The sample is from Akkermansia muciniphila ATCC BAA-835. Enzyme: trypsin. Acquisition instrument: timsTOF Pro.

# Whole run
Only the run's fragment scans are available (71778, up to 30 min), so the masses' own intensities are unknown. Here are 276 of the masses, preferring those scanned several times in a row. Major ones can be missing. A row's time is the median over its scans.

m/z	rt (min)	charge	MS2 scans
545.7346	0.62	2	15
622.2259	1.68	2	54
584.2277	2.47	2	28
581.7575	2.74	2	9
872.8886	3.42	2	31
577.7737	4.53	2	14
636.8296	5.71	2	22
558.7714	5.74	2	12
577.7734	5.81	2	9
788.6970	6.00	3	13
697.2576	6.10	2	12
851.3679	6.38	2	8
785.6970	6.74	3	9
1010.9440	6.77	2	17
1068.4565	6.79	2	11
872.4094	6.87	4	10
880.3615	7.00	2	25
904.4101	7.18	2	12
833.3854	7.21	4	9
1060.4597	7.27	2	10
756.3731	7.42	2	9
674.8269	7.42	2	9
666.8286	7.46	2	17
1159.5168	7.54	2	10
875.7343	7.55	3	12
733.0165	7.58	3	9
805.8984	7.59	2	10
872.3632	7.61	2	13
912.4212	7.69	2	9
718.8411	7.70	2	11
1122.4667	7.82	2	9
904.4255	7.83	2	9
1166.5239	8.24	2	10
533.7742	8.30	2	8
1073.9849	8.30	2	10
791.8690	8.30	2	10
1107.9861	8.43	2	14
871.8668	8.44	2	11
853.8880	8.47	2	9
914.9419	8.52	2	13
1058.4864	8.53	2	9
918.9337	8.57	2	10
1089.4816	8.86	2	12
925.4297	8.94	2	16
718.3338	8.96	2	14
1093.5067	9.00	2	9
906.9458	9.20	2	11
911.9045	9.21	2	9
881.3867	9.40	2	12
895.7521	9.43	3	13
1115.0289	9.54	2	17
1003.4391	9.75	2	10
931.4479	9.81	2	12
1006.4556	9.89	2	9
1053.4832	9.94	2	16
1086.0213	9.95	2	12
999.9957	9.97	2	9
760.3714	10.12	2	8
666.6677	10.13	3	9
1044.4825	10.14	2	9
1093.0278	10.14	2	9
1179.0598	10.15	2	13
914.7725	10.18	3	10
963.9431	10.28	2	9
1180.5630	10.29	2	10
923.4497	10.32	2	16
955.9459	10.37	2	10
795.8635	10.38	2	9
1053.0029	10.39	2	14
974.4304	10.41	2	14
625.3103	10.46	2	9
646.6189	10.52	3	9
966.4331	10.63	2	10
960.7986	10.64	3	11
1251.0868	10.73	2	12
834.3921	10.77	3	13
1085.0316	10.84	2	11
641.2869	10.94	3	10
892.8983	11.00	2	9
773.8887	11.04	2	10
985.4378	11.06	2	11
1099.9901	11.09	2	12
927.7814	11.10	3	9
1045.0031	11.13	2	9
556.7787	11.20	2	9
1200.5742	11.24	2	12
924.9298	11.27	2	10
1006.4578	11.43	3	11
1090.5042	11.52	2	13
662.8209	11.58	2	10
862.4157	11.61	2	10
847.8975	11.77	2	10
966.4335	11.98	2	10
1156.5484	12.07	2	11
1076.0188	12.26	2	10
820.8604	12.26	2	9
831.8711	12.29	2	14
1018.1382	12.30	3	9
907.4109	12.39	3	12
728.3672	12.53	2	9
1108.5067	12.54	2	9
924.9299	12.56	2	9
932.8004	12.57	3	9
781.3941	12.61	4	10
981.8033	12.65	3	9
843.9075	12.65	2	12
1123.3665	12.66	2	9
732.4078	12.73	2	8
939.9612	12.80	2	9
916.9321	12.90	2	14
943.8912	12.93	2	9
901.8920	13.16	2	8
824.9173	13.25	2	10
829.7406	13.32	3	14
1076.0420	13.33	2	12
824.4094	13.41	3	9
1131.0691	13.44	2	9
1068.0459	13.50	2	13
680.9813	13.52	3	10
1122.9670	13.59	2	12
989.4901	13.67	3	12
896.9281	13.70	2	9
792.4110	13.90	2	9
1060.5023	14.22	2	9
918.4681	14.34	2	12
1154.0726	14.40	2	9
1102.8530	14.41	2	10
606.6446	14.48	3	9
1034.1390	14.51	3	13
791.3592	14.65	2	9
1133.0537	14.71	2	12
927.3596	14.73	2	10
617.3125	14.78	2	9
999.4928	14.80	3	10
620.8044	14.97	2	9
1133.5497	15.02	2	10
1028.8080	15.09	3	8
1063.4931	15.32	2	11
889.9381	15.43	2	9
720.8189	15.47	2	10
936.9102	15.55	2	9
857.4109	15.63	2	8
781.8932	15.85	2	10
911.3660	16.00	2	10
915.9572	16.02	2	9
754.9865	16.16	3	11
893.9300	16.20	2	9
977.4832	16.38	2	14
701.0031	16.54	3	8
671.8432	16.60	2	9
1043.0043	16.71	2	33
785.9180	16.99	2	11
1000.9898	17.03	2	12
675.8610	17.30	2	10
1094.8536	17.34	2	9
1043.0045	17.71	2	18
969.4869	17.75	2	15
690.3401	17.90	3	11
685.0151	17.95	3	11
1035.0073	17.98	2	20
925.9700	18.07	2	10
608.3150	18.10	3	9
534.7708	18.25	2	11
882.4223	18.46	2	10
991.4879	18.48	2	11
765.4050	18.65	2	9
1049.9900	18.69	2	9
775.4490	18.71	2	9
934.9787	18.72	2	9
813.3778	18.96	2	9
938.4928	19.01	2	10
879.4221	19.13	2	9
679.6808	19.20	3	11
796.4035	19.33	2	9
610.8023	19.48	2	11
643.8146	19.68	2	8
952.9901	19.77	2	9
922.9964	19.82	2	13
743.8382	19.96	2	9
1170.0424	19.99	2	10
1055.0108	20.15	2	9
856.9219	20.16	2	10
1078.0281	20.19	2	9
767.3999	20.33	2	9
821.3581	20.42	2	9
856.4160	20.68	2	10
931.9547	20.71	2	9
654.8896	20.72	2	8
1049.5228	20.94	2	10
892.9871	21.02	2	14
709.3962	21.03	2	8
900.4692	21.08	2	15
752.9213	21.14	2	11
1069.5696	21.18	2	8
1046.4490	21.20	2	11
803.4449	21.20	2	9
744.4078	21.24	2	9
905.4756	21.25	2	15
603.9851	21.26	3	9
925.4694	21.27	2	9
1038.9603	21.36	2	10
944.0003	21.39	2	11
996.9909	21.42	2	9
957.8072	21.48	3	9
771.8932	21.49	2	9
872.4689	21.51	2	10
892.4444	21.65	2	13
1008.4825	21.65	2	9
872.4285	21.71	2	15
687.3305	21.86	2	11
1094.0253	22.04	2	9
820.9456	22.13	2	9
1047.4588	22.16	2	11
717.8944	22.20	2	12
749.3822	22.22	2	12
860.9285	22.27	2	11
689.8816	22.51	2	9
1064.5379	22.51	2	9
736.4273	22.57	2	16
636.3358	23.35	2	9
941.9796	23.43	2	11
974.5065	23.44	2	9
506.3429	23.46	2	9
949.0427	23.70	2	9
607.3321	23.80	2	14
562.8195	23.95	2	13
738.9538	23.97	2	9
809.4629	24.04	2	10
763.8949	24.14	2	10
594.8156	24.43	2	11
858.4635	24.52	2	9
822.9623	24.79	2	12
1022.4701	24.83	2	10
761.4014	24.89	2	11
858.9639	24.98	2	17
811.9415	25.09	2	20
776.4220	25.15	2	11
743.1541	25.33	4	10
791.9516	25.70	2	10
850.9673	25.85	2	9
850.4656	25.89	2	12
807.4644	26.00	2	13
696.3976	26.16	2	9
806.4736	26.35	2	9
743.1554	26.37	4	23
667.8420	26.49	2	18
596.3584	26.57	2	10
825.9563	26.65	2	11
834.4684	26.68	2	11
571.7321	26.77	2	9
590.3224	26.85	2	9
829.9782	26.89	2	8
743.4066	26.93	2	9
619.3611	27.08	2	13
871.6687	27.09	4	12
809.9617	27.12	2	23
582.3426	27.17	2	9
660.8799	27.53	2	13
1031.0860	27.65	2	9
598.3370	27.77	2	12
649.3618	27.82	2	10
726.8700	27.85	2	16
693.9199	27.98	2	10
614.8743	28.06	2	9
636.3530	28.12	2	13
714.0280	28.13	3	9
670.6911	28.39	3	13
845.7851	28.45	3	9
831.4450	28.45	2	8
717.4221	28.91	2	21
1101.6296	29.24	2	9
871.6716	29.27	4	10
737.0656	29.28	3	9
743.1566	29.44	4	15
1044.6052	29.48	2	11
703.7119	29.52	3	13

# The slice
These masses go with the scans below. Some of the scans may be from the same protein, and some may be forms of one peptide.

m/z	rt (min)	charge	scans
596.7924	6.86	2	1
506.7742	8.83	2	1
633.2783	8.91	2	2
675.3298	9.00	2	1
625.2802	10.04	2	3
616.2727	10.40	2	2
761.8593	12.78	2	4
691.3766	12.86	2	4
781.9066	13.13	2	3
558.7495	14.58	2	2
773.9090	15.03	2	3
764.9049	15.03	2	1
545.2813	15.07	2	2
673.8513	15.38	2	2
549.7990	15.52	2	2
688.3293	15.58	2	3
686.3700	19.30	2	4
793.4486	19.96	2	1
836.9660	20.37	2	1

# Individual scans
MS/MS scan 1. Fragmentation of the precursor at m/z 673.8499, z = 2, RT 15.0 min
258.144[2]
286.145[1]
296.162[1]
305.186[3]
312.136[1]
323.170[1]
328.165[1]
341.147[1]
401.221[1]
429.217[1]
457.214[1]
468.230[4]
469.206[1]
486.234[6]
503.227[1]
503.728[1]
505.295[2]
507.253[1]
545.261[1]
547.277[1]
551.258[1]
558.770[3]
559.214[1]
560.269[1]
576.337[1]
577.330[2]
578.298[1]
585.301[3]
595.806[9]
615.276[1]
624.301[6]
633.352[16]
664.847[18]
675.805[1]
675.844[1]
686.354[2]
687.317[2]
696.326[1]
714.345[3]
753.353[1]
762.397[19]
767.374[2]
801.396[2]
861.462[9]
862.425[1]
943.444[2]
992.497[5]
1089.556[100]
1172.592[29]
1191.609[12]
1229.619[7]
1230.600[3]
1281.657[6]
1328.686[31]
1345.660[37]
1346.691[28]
Hits:
1. VGTPMVEGATVSAK (99%)
Peak labels:
- b3, 258.144
- y3, 305.186
- internal PMV, 328.165
- internal TPMV, 429.217
- b5-H2O, 468.230
- b5, 486.234
- y5, 505.295
- y6, 576.337
- b6, 585.301
- y12^2, 595.806
- y7, 633.352
- precursor-H2O^2, 664.847
- a7, 686.354
- b7-H2O, 696.326
- b7, 714.345
- b8-H2O, 753.353
- y8, 762.397
- y9, 861.462
- b10, 943.444
- y10, 992.497
- y11, 1089.556
- y12-H2O, 1172.592
- y13-H2O, 1229.619
- y13-NH3, 1230.600
- precursor, 1346.691

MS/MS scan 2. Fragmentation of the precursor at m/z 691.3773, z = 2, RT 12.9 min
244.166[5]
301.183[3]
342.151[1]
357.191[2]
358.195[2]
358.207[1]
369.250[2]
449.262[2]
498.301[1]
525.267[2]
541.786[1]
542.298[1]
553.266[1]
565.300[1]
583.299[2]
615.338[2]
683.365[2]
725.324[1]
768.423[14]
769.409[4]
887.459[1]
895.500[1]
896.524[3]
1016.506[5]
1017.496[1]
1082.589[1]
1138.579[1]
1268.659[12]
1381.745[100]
Hits:
1. LWGEKPAIENPK (99%)
Peak labels:
- y2, 244.166
- b3, 357.191
- y3, 358.207
- internal PAIEN, 525.267
- y10^2, 541.786
- y5-NH3, 583.299
- y7, 768.423
- b8, 895.500
- y8, 896.524
- y10, 1082.589
- b10, 1138.579
- y11, 1268.659
- precursor, 1381.745

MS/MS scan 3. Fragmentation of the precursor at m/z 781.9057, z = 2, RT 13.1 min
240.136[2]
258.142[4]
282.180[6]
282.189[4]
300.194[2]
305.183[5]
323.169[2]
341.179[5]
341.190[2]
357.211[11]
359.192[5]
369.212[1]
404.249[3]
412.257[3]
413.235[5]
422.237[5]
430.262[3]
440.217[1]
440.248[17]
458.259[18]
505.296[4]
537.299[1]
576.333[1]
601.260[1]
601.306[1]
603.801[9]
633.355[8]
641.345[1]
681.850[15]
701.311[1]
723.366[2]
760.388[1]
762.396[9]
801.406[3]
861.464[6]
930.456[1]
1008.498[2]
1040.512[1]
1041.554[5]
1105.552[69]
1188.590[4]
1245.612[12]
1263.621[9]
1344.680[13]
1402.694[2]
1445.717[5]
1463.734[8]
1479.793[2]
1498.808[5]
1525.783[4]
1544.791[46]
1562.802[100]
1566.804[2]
Against scan 1, this peptide measures about 216.11 Da heavier. The peaks in common include scan 1's y3, y5, y6, y7, y8 and y9. Shifted by that mass: scan 1's b7 to 930.456 (b9 here).
Hits:
1. VTVGTPM(+15.99)VEGATVSAK (99%)
Peak labels:
- internal TVG, 258.142
- b3-H2O, 282.180
- b3, 300.194
- y3, 305.183
- b4, 357.211
- internal TVGT, 359.192
- y4, 404.249
- a5, 430.262
- b5-H2O, 440.248
- b5, 458.259
- y5, 505.296
- b6-H2O, 537.299
- y6, 576.333
- internal PM(+15.99)VEGA, 601.260
- y12^2, 603.801
- y7, 633.355
- y14^2, 681.850
- y15-H2O^2, 723.366
- y8, 762.396
- y9, 861.464
- b9, 930.456
- y10, 1008.498
- b11-H2O, 1040.512
- y11-CH4SO, 1041.554
- y11, 1105.552
- y12-H2O, 1188.590
- y13-H2O, 1245.612
- y13, 1263.621
- y14-H2O, 1344.680
- y15-H2O, 1445.717
- y15, 1463.734
- precursor, 1562.802

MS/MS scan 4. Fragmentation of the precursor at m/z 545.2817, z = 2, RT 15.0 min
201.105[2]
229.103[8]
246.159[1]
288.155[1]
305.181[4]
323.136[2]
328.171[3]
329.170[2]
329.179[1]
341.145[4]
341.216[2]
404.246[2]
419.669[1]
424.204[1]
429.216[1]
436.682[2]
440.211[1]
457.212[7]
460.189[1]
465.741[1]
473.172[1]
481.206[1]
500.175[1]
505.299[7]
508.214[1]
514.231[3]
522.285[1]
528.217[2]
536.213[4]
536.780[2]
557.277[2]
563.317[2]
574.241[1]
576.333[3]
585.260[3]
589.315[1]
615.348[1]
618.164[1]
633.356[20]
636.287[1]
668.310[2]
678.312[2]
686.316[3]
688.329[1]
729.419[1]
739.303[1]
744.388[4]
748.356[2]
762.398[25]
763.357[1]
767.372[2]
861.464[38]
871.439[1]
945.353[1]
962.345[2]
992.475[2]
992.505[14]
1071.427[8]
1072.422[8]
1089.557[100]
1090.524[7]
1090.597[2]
Compared with scan 1, the neutral mass is about 257.14 Da lighter. The peaks in common include scan 1's y3, y5, y6, y7, y8, y9 and y10. Shifted by that mass: that scan's b5 to 229.103 (b2 here), b6 to 328.171 (b3 here), b7 to 457.212 (b4 here), b10 to 686.316 (b7 here).
Hits:
1. PMVEGATVSAK (99%)
Peak labels:
- a2, 201.105
- b2, 229.103
- y3-NH3, 288.155
- y3, 305.181
- b3, 328.171
- internal GATV, 329.179
- y4, 404.246
- a4, 429.216
- b4, 457.212
- y5, 505.299
- b5, 514.231
- y6, 576.333
- y7-H2O, 615.348
- y7, 633.356
- b7-H2O, 668.310
- b7, 686.316
- y8-H2O, 744.388
- y8, 762.398
- b8-H2O, 767.372
- y9, 861.464
- y10, 992.505
- precursor, 1089.557

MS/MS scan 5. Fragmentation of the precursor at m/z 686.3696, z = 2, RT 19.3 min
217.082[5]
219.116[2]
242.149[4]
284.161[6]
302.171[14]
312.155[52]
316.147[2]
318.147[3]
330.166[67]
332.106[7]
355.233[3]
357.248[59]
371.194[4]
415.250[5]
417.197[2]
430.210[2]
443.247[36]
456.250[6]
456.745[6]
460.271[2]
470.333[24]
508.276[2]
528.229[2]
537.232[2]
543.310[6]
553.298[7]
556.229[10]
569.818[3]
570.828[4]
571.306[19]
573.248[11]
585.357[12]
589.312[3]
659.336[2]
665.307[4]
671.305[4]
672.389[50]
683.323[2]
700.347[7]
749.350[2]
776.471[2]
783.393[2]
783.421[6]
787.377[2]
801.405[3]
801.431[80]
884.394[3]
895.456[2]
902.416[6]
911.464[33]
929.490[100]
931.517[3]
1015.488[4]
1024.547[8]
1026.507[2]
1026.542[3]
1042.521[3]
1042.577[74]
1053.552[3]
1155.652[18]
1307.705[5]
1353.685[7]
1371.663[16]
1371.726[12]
Hits:
1. DTILQESDLPIK (99%)
Peak labels:
- b2, 217.082
- internal LQ, 242.149
- a3, 302.171
- b3-H2O, 312.155
- internal SDL, 316.147
- b3, 330.166
- internal ESD, 332.106
- internal ILQ, 355.233
- y3, 357.248
- a4, 415.250
- b4, 443.247
- y4, 470.333
- a5, 543.310
- b5-H2O, 553.298
- y10-NH3^2, 569.818
- b5, 571.306
- y5, 585.357
- y6, 672.389
- b6-NH3, 683.323
- b6, 700.347
- y7-H2O, 783.421
- b7, 787.377
- y7, 801.431
- b8-H2O, 884.394
- y8, 929.490
- b9, 1015.488
- y9, 1042.577
- y10, 1155.652
- precursor, 1371.726

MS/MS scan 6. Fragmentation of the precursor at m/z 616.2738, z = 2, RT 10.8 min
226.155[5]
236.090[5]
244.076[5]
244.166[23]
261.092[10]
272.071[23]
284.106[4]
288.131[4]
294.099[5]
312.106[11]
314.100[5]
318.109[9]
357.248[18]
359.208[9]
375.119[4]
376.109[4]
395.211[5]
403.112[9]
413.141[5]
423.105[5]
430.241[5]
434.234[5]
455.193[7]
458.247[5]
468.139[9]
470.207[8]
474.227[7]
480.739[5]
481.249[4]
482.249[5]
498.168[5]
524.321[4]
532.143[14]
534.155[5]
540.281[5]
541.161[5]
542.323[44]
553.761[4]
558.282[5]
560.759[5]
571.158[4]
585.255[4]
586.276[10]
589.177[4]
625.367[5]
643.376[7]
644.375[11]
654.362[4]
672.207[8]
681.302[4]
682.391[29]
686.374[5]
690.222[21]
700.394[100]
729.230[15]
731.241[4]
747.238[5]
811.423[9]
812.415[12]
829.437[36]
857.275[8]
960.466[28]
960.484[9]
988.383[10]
Hits:
1. (-18.01)-EC(+57.02)MEGTGQLPK (90%)
Peak labels:
- y2-H2O, 226.155
- a2, 244.076
- y2, 244.166
- internal ME, 261.092
- b2, 272.071
- internal MEG, 318.109
- y3, 357.248
- a3, 375.119
- b3, 403.112
- y9^2, 480.739
- b4, 532.143
- y5, 542.323
- y10^2, 560.759
- b5-H2O, 571.158
- b5, 589.177
- y6-H2O, 625.367
- y6, 643.376
- b6-H2O, 672.207
- y7-H2O, 682.391
- b6, 690.222
- y7, 700.394
- b7-H2O, 729.230
- b7, 747.238
- y8-H2O, 811.423
- y8-NH3, 812.415
- y8, 829.437
- b8-H2O, 857.275
- y9, 960.484
- b9, 988.383

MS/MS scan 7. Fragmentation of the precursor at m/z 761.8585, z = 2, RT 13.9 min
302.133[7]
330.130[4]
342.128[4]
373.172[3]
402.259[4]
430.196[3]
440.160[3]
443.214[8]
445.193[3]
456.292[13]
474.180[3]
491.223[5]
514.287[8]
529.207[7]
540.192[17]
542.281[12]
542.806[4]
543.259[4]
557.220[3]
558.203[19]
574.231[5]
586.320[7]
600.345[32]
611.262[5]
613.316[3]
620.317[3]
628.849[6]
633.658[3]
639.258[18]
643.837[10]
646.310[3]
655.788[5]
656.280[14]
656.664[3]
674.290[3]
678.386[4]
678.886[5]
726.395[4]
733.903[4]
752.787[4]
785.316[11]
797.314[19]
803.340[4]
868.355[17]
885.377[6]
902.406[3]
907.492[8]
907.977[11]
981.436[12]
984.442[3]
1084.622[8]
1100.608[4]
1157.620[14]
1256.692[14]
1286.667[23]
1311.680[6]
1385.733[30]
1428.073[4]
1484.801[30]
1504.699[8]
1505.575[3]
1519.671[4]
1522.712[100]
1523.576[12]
Hits:
1. LVDDVLAC(+47.98)DEARR (35%)
Peak labels:
- y3, 402.259
- b4, 443.214
- y8^2, 491.223
- a5, 514.287
- b5, 542.281
- y11^2, 655.788
- b7, 726.395
- y6, 797.314
- y7, 868.355
- y8, 981.436
- precursor, 1522.712

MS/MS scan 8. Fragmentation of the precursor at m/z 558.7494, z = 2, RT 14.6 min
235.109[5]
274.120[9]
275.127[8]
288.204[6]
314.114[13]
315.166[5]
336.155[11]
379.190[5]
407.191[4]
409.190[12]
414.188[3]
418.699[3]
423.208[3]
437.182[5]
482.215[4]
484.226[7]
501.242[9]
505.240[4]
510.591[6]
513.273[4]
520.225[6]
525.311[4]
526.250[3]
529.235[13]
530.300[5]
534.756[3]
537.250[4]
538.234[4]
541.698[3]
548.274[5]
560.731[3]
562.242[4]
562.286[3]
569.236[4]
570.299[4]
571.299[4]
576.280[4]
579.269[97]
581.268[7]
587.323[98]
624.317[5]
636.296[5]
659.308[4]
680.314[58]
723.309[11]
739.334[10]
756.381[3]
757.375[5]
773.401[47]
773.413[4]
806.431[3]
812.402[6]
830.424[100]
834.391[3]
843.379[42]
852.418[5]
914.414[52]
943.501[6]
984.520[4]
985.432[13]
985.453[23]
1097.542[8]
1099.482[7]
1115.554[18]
Hits:
1. MAAYTPC(+57.02)FR (99%)
Peak labels:
- b3, 274.120
- internal AYT, 336.155
- internal AAYT, 407.191
- a4, 409.190
- b4, 437.182
- y3, 482.215
- y8-H2O^2, 484.226
- b5-H2O, 520.225
- b5, 538.234
- y4-NH3, 562.242
- y4, 579.269
- y5, 680.314
- y6, 843.379
- y7, 914.414
- y8, 985.453
Probable co-eluting peptide: GDIGWGNQIR (2+, m/z 558.28): y2 288.204, b5 529.235, y4 530.300, y5 587.323, y6 773.401, y7 830.424, y8 943.501

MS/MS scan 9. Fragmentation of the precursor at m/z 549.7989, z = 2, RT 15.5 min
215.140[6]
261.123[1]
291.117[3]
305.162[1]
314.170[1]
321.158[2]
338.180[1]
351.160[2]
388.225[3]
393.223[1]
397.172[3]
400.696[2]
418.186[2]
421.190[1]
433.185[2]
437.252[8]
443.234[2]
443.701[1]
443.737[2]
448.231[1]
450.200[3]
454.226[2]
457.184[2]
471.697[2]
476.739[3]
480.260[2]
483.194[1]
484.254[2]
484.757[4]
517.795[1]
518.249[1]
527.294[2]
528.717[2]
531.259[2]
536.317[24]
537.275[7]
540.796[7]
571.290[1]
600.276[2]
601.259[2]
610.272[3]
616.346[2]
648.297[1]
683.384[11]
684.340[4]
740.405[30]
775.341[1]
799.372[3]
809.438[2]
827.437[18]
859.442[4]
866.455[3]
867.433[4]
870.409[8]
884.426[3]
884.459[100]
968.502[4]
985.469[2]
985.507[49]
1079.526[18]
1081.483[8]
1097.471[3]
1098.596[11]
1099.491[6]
Hits:
1. ITGSGFVVYR (99%)
Peak labels:
- b2, 215.140
- y2-NH3, 321.158
- y2, 338.180
- y3, 437.252
- y9-H2O^2, 484.254
- y4, 536.317
- precursor-H2O^2, 540.796
- y5, 683.384
- y6, 740.405
- y7, 827.437
- y8-H2O, 866.455
- y8-NH3, 867.433
- y8, 884.459
- y9, 985.507
- precursor, 1098.596
Probable co-eluting peptide: QVADFGASFR (2+, m/z 549.27): y5 537.275, y6 684.340, y7 799.372, y8 870.409

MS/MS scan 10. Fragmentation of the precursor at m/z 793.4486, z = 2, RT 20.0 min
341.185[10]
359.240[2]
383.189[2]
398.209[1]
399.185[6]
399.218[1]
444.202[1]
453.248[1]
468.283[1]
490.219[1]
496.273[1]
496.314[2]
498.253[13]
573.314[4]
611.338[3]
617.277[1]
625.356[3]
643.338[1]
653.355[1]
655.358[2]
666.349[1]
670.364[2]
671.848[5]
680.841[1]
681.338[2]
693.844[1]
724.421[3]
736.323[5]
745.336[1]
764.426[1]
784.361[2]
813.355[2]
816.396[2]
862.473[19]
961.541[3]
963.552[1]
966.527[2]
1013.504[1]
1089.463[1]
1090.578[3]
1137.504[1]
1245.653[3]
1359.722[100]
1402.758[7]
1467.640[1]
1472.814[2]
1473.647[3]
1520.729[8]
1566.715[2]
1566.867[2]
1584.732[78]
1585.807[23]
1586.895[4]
Hits:
1. LIPTAEVPVTNLYR (80%)
Peak labels:
- internal PTAE, 399.185
- b5, 496.314
- internal PTAEV, 498.253
- b6, 625.356
- y5, 666.349
- y12-NH3^2, 671.848
- b7, 724.421
- y7, 862.473
- y8, 961.541
- y9, 1090.578
- y11-NH3, 1245.653
- y12, 1359.722
- y13, 1472.814

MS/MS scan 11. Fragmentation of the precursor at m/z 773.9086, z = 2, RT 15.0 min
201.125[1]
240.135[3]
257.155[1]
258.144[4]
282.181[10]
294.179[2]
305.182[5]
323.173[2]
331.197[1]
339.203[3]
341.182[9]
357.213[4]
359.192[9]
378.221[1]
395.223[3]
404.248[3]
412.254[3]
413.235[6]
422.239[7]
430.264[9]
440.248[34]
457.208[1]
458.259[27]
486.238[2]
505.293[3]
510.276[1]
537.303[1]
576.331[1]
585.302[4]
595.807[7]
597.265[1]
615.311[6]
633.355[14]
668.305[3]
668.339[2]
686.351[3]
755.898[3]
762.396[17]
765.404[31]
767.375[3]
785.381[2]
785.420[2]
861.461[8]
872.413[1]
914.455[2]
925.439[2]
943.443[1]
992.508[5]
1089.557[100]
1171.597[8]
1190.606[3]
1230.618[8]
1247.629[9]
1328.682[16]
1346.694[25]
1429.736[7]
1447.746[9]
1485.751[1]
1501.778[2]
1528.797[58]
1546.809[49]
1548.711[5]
Relative to scan 3, the neutral mass is about 15.99 Da lighter. Recurring here: scan 3's b5, y3, y4, y5, y6, y7, y8 and y9. Moved by the same mass, divided by the ion's charge: scan 3's b9 to 914.455, y10 to 992.508, y11 to 1089.557, y12^2 to 595.807, y13 to 1247.629.
Hits:
1. VTVGTPMVEGATVSAK (99%)
Peak labels:
- b2, 201.125
- internal TVG-H2O, 240.135
- internal TVG, 258.144
- b3-H2O, 282.181
- y3, 305.182
- b4-H2O, 339.203
- b4, 357.213
- internal TVGT, 359.192
- y4, 404.248
- a5, 430.264
- b5-H2O, 440.248
- internal PMVE, 457.208
- b5, 458.259
- y5, 505.293
- b6-H2O, 537.303
- y6, 576.331
- y12^2, 595.807
- y13-H2O^2, 615.311
- y7, 633.355
- b7-H2O, 668.339
- b7, 686.351
- y8, 762.396
- precursor-NH3^2, 765.404
- b8, 785.420
- y9, 861.461
- b9, 914.455
- y10, 992.508
- y11, 1089.557
- y12, 1190.606
- y13, 1247.629
- y14-H2O, 1328.682
- y14, 1346.694
- y15-H2O, 1429.736
- y15, 1447.746
- precursor, 1546.809

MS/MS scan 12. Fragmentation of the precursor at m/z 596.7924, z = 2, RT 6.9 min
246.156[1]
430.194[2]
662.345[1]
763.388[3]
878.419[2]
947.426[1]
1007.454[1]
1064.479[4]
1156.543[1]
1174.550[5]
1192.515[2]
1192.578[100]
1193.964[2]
Hits:
1. KGEDTSSIEAR (90%)
Peak labels:
- y2, 246.156
- b4, 430.194
- y6, 662.345
- y7, 763.388
- y8, 878.419
- b9, 947.426
- y9, 1007.454
- y10, 1064.479
- precursor, 1192.578

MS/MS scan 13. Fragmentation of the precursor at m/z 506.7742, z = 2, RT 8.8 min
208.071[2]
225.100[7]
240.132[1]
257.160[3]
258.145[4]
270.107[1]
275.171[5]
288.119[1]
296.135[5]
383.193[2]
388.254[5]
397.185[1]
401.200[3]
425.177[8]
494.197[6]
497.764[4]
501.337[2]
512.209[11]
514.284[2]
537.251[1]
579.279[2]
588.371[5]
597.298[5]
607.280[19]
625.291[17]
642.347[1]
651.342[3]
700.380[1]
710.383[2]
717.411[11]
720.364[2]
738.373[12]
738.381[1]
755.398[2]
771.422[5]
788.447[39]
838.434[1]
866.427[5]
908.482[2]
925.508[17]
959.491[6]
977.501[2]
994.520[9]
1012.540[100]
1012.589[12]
Hits:
1. SHAESILQK (99%)
Peak labels:
- b2, 225.100
- y2-H2O, 257.160
- y2-NH3, 258.145
- internal AES-H2O, 270.107
- y2, 275.171
- internal AES, 288.119
- b3, 296.135
- y3, 388.254
- internal AESI, 401.200
- b4, 425.177
- b5-H2O, 494.197
- precursor-H2O^2, 497.764
- y4, 501.337
- b5, 512.209
- y5, 588.371
- a6, 597.298
- b6-H2O, 607.280
- b6, 625.291
- y6-NH3, 700.380
- a7, 710.383
- y6, 717.411
- b7-H2O, 720.364
- b7, 738.381
- y7-NH3, 771.422
- y7, 788.447
- a8, 838.434
- b8, 866.427
- y8-NH3, 908.482
- y8, 925.508
- precursor, 1012.540

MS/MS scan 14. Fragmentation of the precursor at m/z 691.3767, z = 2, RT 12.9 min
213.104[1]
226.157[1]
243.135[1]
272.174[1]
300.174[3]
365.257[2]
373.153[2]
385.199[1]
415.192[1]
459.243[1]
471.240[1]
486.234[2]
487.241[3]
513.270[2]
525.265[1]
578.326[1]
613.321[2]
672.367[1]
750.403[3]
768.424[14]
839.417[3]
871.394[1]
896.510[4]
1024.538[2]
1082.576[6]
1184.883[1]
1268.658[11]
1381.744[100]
The same precursor as scan 2 and at about the same time. Shared peaks include scan 2's y7, y8, y10 and y11.
Hits:
1. LWGEKPAIENPK (90%)
Peak labels:
- a2, 272.174
- b2, 300.174
- b4, 486.234
- internal PAIEN, 525.265
- y7-H2O, 750.403
- y7, 768.424
- y8, 896.510
- b9, 1024.538
- y10, 1082.576
- y11, 1268.658
- precursor, 1381.744

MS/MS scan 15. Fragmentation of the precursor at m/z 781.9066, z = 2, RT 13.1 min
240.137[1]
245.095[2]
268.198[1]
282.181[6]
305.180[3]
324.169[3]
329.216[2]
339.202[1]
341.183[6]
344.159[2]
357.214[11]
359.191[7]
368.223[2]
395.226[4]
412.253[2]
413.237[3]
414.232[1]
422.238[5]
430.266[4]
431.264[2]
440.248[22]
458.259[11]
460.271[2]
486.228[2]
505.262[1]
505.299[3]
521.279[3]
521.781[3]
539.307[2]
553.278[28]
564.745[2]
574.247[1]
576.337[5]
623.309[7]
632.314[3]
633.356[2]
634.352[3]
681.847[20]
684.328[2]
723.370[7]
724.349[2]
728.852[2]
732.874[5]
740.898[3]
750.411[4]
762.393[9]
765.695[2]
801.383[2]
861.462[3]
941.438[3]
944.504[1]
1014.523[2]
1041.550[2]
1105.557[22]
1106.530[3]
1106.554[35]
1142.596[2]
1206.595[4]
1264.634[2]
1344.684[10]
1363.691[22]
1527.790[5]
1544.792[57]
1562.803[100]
Same precursor as scan 3 and at about the same time. Shared peaks include that scan's y3, y5, y6, y7, y8, y9, y11 and y14^2.
Hits:
1. VTVGTPM(+15.99)VEGATVSAK (99%)
Peak labels:
- b3-H2O, 282.181
- y3, 305.180
- a4, 329.216
- b4-H2O, 339.202
- b4, 357.214
- internal TVGT, 359.191
- y9-H2O^2, 422.238
- a5, 430.266
- b5-H2O, 440.248
- b5, 458.259
- y5, 505.299
- y11-CH4SO^2, 521.279
- y11-CH4SO^2 iso1, 521.781
- y11^2, 553.278
- y6, 576.337
- y13-H2O^2, 623.309
- y13^2, 632.314
- y7, 633.356
- y14^2, 681.847
- b7-H2O, 684.328
- y15-H2O^2, 723.370
- y8, 762.393
- y9, 861.462
- y10-CH4SO, 944.504
- y11-CH4SO, 1041.550
- y11, 1105.557
- y12-CH4SO, 1142.596
- y12, 1206.595
- y14-H2O, 1344.684
- precursor, 1562.803

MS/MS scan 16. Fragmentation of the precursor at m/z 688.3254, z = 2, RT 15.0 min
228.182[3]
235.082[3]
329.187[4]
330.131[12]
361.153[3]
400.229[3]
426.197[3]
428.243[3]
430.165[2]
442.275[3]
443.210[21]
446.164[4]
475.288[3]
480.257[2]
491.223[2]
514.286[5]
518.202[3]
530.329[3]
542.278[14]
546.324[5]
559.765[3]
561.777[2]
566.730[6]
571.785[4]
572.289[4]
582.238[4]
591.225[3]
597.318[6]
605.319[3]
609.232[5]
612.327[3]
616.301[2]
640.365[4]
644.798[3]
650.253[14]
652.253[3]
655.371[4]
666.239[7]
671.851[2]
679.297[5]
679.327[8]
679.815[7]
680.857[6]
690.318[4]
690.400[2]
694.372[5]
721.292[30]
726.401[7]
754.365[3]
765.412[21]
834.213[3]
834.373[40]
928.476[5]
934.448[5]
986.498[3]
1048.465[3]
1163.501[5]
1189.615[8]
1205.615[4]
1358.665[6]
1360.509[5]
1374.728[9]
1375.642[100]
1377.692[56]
Hits:
1. LVDDVLAC(+57.02)DEAR (99%)
Peak labels:
- internal VDD, 330.131
- y6^2, 361.153
- b4, 443.210
- a5, 514.286
- b5, 542.278
- y5, 650.253
- b6, 655.371
- precursor-H2O^2, 679.327
- precursor-NH3^2, 679.815
- y6, 721.292
- b7, 726.401
- y7, 834.373
- y9, 1048.465
- y10, 1163.501
- precursor, 1375.642

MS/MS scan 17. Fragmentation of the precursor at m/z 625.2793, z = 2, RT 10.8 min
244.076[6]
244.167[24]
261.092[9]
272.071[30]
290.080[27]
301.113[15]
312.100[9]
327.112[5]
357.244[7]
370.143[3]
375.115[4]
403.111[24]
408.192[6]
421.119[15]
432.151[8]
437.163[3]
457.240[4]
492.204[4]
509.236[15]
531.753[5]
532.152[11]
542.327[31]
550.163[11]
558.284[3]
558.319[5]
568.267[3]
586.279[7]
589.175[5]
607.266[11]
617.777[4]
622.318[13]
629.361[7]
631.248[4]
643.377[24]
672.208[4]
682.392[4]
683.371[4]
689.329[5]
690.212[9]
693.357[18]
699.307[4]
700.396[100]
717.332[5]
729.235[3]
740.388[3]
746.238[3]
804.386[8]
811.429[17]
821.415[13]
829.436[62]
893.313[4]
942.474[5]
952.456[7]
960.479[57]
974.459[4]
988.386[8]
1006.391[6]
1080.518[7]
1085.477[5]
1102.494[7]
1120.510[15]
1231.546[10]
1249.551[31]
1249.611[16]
Against scan 6, this peptide measures about 18.01 Da heavier. The peaks in common include that scan's y2, y3, y5, y6, y7, y8 and y9. Moved by the same mass: scan 6's b2 to 290.080, b3 to 421.119, b4 to 550.163, b9 to 1006.391.
Hits:
1. EC(+57.02)MEGTGQLPK (99%)
Peak labels:
- y2, 244.167
- internal ME, 261.092
- b2-H2O, 272.071
- b2, 290.080
- y3, 357.244
- b3-H2O, 403.111
- b3, 421.119
- b4-H2O, 532.152
- y5, 542.327
- b4, 550.163
- b5-H2O, 589.175
- y6, 643.377
- y7-H2O, 682.392
- y7-NH3, 683.371
- b6-H2O, 690.212
- y7, 700.396
- y8-H2O, 811.429
- y8, 829.436
- b8, 893.313
- y9-H2O, 942.474
- y9, 960.479
- b9-H2O, 988.386
- b9, 1006.391
- y10-H2O, 1102.494
- y10, 1120.510
- precursor, 1249.551

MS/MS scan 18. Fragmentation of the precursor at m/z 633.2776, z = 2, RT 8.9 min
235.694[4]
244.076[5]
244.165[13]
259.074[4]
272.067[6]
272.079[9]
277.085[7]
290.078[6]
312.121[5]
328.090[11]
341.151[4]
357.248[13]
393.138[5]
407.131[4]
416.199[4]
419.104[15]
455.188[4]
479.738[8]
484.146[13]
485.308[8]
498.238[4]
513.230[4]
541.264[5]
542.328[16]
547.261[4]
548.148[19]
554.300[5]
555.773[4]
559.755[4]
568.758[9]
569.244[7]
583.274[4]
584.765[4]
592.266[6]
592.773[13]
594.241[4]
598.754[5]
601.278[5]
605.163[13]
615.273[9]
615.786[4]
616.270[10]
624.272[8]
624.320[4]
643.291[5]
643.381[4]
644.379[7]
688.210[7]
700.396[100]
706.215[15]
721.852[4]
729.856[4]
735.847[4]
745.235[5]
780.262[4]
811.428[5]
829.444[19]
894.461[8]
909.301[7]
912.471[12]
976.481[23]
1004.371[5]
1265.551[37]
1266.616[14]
Relative to scan 17, this peptide measures about 16.00 Da heavier. The peaks in common include that scan's b2, y2, y3, y5, y6, y7 and y8. Shifted by that mass: that scan's b8 to 909.301, y9 to 976.481.
Hits:
1. EC(+57.02)M(+15.99)EGTGQLPK (99%)
Peak labels:
- y2, 244.165
- internal M(+15.99)E-H2O, 259.074
- b2-H2O, 272.067
- internal M(+15.99)E, 277.085
- b2, 290.078
- y3, 357.248
- b3-H2O, 419.104
- y9-H2O^2, 479.738
- y4, 485.308
- y5, 542.328
- b4-H2O, 548.148
- y10-H2O^2, 559.755
- y10^2, 568.758
- precursor-CH4SO^2, 601.278
- b5-H2O, 605.163
- precursor-H2O^2, 624.272
- y6, 643.381
- y7, 700.396
- b6-H2O, 706.215
- y8-H2O, 811.428
- y8, 829.444
- b8, 909.301
- y9-CH4SO, 912.471
- y9, 976.481
- b9-H2O, 1004.371
- precursor, 1265.551

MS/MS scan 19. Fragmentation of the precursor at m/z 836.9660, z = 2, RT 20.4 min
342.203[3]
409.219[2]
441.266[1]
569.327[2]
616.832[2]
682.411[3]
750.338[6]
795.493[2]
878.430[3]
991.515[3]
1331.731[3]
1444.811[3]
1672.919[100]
Hits:
1. VELVQILKPEDSFR (99%)
Peak labels:
- b3, 342.203
- y3, 409.219
- b4, 441.266
- b5, 569.327
- y10^2, 616.832
- b6, 682.411
- y6, 750.338
- b7, 795.493
- y7, 878.430
- y8, 991.515
- y11, 1331.731
- y12, 1444.811
- precursor, 1672.919

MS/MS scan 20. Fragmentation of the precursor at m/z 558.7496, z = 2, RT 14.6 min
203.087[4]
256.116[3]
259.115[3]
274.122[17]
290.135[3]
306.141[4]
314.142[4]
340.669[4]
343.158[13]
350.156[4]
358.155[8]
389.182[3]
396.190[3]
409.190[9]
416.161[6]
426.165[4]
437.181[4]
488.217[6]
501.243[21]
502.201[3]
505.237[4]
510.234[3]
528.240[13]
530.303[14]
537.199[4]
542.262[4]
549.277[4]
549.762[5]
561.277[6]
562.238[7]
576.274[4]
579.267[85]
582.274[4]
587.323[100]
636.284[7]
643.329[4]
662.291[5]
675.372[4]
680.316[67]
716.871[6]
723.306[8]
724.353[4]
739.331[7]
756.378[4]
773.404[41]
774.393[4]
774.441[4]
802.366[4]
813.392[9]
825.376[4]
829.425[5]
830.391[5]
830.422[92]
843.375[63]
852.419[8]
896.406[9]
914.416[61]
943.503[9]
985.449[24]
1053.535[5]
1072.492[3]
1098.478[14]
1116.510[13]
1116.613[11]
The same precursor as scan 8 and at about the same time. The peaks in common include scan 8's b3, b4, y4, y5, y6, y7 and y8.
Hits:
1. MAAYTPC(+57.02)FR (99%)
Peak labels:
- b2, 203.087
- b3-H2O, 256.116
- b3, 274.122
- y4^2, 290.135
- internal AAY, 306.141
- a4, 409.190
- b4, 437.181
- y4-NH3, 562.238
- y4, 579.267
- y5, 680.316
- y6-H2O, 825.376
- y6, 843.375
- y7-H2O, 896.406
- y7, 914.416
- y8, 985.449
Probable co-eluting peptide: GDIGWGNQIR (2+, m/z 558.28): b4 343.158, y4 530.303, y5 587.323, y6 773.404, y7 830.422, y8 943.503

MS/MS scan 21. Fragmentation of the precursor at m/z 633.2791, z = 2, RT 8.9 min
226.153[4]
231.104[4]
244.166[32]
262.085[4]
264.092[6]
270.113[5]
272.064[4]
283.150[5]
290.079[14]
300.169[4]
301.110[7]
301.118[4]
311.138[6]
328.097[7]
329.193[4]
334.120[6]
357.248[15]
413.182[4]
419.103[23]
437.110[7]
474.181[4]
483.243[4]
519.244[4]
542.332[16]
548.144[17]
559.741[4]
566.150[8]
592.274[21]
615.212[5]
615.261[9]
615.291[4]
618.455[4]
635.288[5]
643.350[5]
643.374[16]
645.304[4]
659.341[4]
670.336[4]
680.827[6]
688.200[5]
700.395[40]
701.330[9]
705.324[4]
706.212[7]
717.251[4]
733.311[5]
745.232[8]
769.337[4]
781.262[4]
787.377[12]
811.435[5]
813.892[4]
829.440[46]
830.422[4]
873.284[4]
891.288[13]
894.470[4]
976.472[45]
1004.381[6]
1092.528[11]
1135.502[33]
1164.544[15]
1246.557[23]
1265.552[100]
The same precursor as scan 18 and at about the same time. Recurring here: scan 18's b2, y2, y3, y5, y6, y7, y8 and y9.
Hits:
1. EC(+57.02)M(+15.99)EGTGQLPK (99%)
Peak labels:
- y2-H2O, 226.153
- y2, 244.166
- a2, 262.085
- b2, 290.079
- y3, 357.248
- b3-H2O, 419.103
- b3, 437.110
- y5, 542.332
- b4-H2O, 548.144
- b4, 566.150
- y6, 643.374
- y7, 700.395
- b6-H2O, 706.212
- b7-CH4SO, 717.251
- y8-H2O, 811.435
- y8, 829.440
- b8-H2O, 891.288
- y9, 976.472
- b9-H2O, 1004.381
- precursor, 1265.552

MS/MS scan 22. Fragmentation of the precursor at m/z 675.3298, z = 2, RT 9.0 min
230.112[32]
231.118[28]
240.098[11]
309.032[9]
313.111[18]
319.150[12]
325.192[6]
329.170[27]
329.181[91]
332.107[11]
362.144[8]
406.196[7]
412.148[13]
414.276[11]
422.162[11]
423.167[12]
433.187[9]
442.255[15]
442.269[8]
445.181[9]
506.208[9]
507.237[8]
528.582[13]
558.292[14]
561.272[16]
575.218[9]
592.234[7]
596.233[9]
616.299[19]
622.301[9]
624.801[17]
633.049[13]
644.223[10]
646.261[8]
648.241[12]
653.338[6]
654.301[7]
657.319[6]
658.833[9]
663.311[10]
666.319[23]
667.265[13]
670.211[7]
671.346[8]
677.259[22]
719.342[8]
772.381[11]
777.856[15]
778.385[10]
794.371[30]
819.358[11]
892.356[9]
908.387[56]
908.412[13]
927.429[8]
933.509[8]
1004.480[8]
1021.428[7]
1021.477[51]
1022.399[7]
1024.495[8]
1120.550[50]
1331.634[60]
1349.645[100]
Hits: no reliable match

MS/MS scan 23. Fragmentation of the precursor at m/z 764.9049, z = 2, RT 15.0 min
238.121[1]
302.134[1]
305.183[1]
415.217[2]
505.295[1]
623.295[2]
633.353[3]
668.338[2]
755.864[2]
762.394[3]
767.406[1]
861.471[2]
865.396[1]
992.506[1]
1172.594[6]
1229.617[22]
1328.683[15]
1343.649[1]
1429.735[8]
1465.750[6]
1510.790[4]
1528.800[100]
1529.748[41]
Against scan 11, the neutral mass is about 18.01 Da lighter. Shared peaks include that scan's y3, y5, y7, y8, y9 and y10. Moved by the same mass: scan 11's b7 to 668.338, b8 to 767.406, y12 to 1172.594, y13 to 1229.617, y14 to 1328.683.
Hits:
1. VTVGT(-18.01)PMVEGATVSAK (85%)
Peak labels:
- y3, 305.183
- y5, 505.295
- y7, 633.353
- b7, 668.338
- y8, 762.394
- b8, 767.406
- y9, 861.471
- y10, 992.506
- y12, 1172.594
- y13, 1229.617
- y14, 1328.683
- y15, 1429.735
- precursor, 1528.800

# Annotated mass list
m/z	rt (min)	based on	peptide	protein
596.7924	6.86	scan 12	KGEDTSSIEAR	serS
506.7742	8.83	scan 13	SHAESILQK	serS
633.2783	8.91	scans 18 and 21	EC(+57.02)M(+15.99)EGTGQLPK	serS
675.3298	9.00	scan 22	unassigned	-
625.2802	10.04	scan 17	EC(+57.02)MEGTGQLPK	serS
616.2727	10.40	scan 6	(-18.01)-EC(+57.02)MEGTGQLPK	serS
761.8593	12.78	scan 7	LVDDVLAC(+47.98)DEARR (only a guess)	serS, if the peptide is right
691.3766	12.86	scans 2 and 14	LWGEKPAIENPK	serS
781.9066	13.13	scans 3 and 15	VTVGTPM(+15.99)VEGATVSAK	rplU
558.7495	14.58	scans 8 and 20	MAAYTPC(+57.02)FR	serS
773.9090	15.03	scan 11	VTVGTPMVEGATVSAK	rplU
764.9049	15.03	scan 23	VTVGT(-18.01)PMVEGATVSAK	rplU
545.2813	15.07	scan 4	PMVEGATVSAK	rplU
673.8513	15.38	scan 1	VGTPMVEGATVSAK	rplU
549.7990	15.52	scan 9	ITGSGFVVYR	serS
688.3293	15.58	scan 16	LVDDVLAC(+57.02)DEAR	serS
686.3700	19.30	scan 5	DTILQESDLPIK	serS
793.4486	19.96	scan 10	LIPTAEVPVTNLYR (uncertain)	serS, if the peptide is right
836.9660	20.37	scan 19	VELVQILKPEDSFR	serS

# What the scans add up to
- Scans 1, 3, 4, 11, 15 and 23: 3 peptides of Large ribosomal subunit protein bL21 (rplU, B2UNV2). These scans cover residues 49-64 of its 105 residues.
- Scans 2, 5, 6, 8, 9, 12, 13, 14, 16, 17, 18, 19, 20 and 21: 9 peptides of Serine--tRNA ligase (serS, B2UPP6). These scans cover residues 28-39, 66-76, 127-138, 158-167, 203-213, 242-262, 284-297 and 304-312 of its 426 residues. Scans 7 and 10 may belong here too.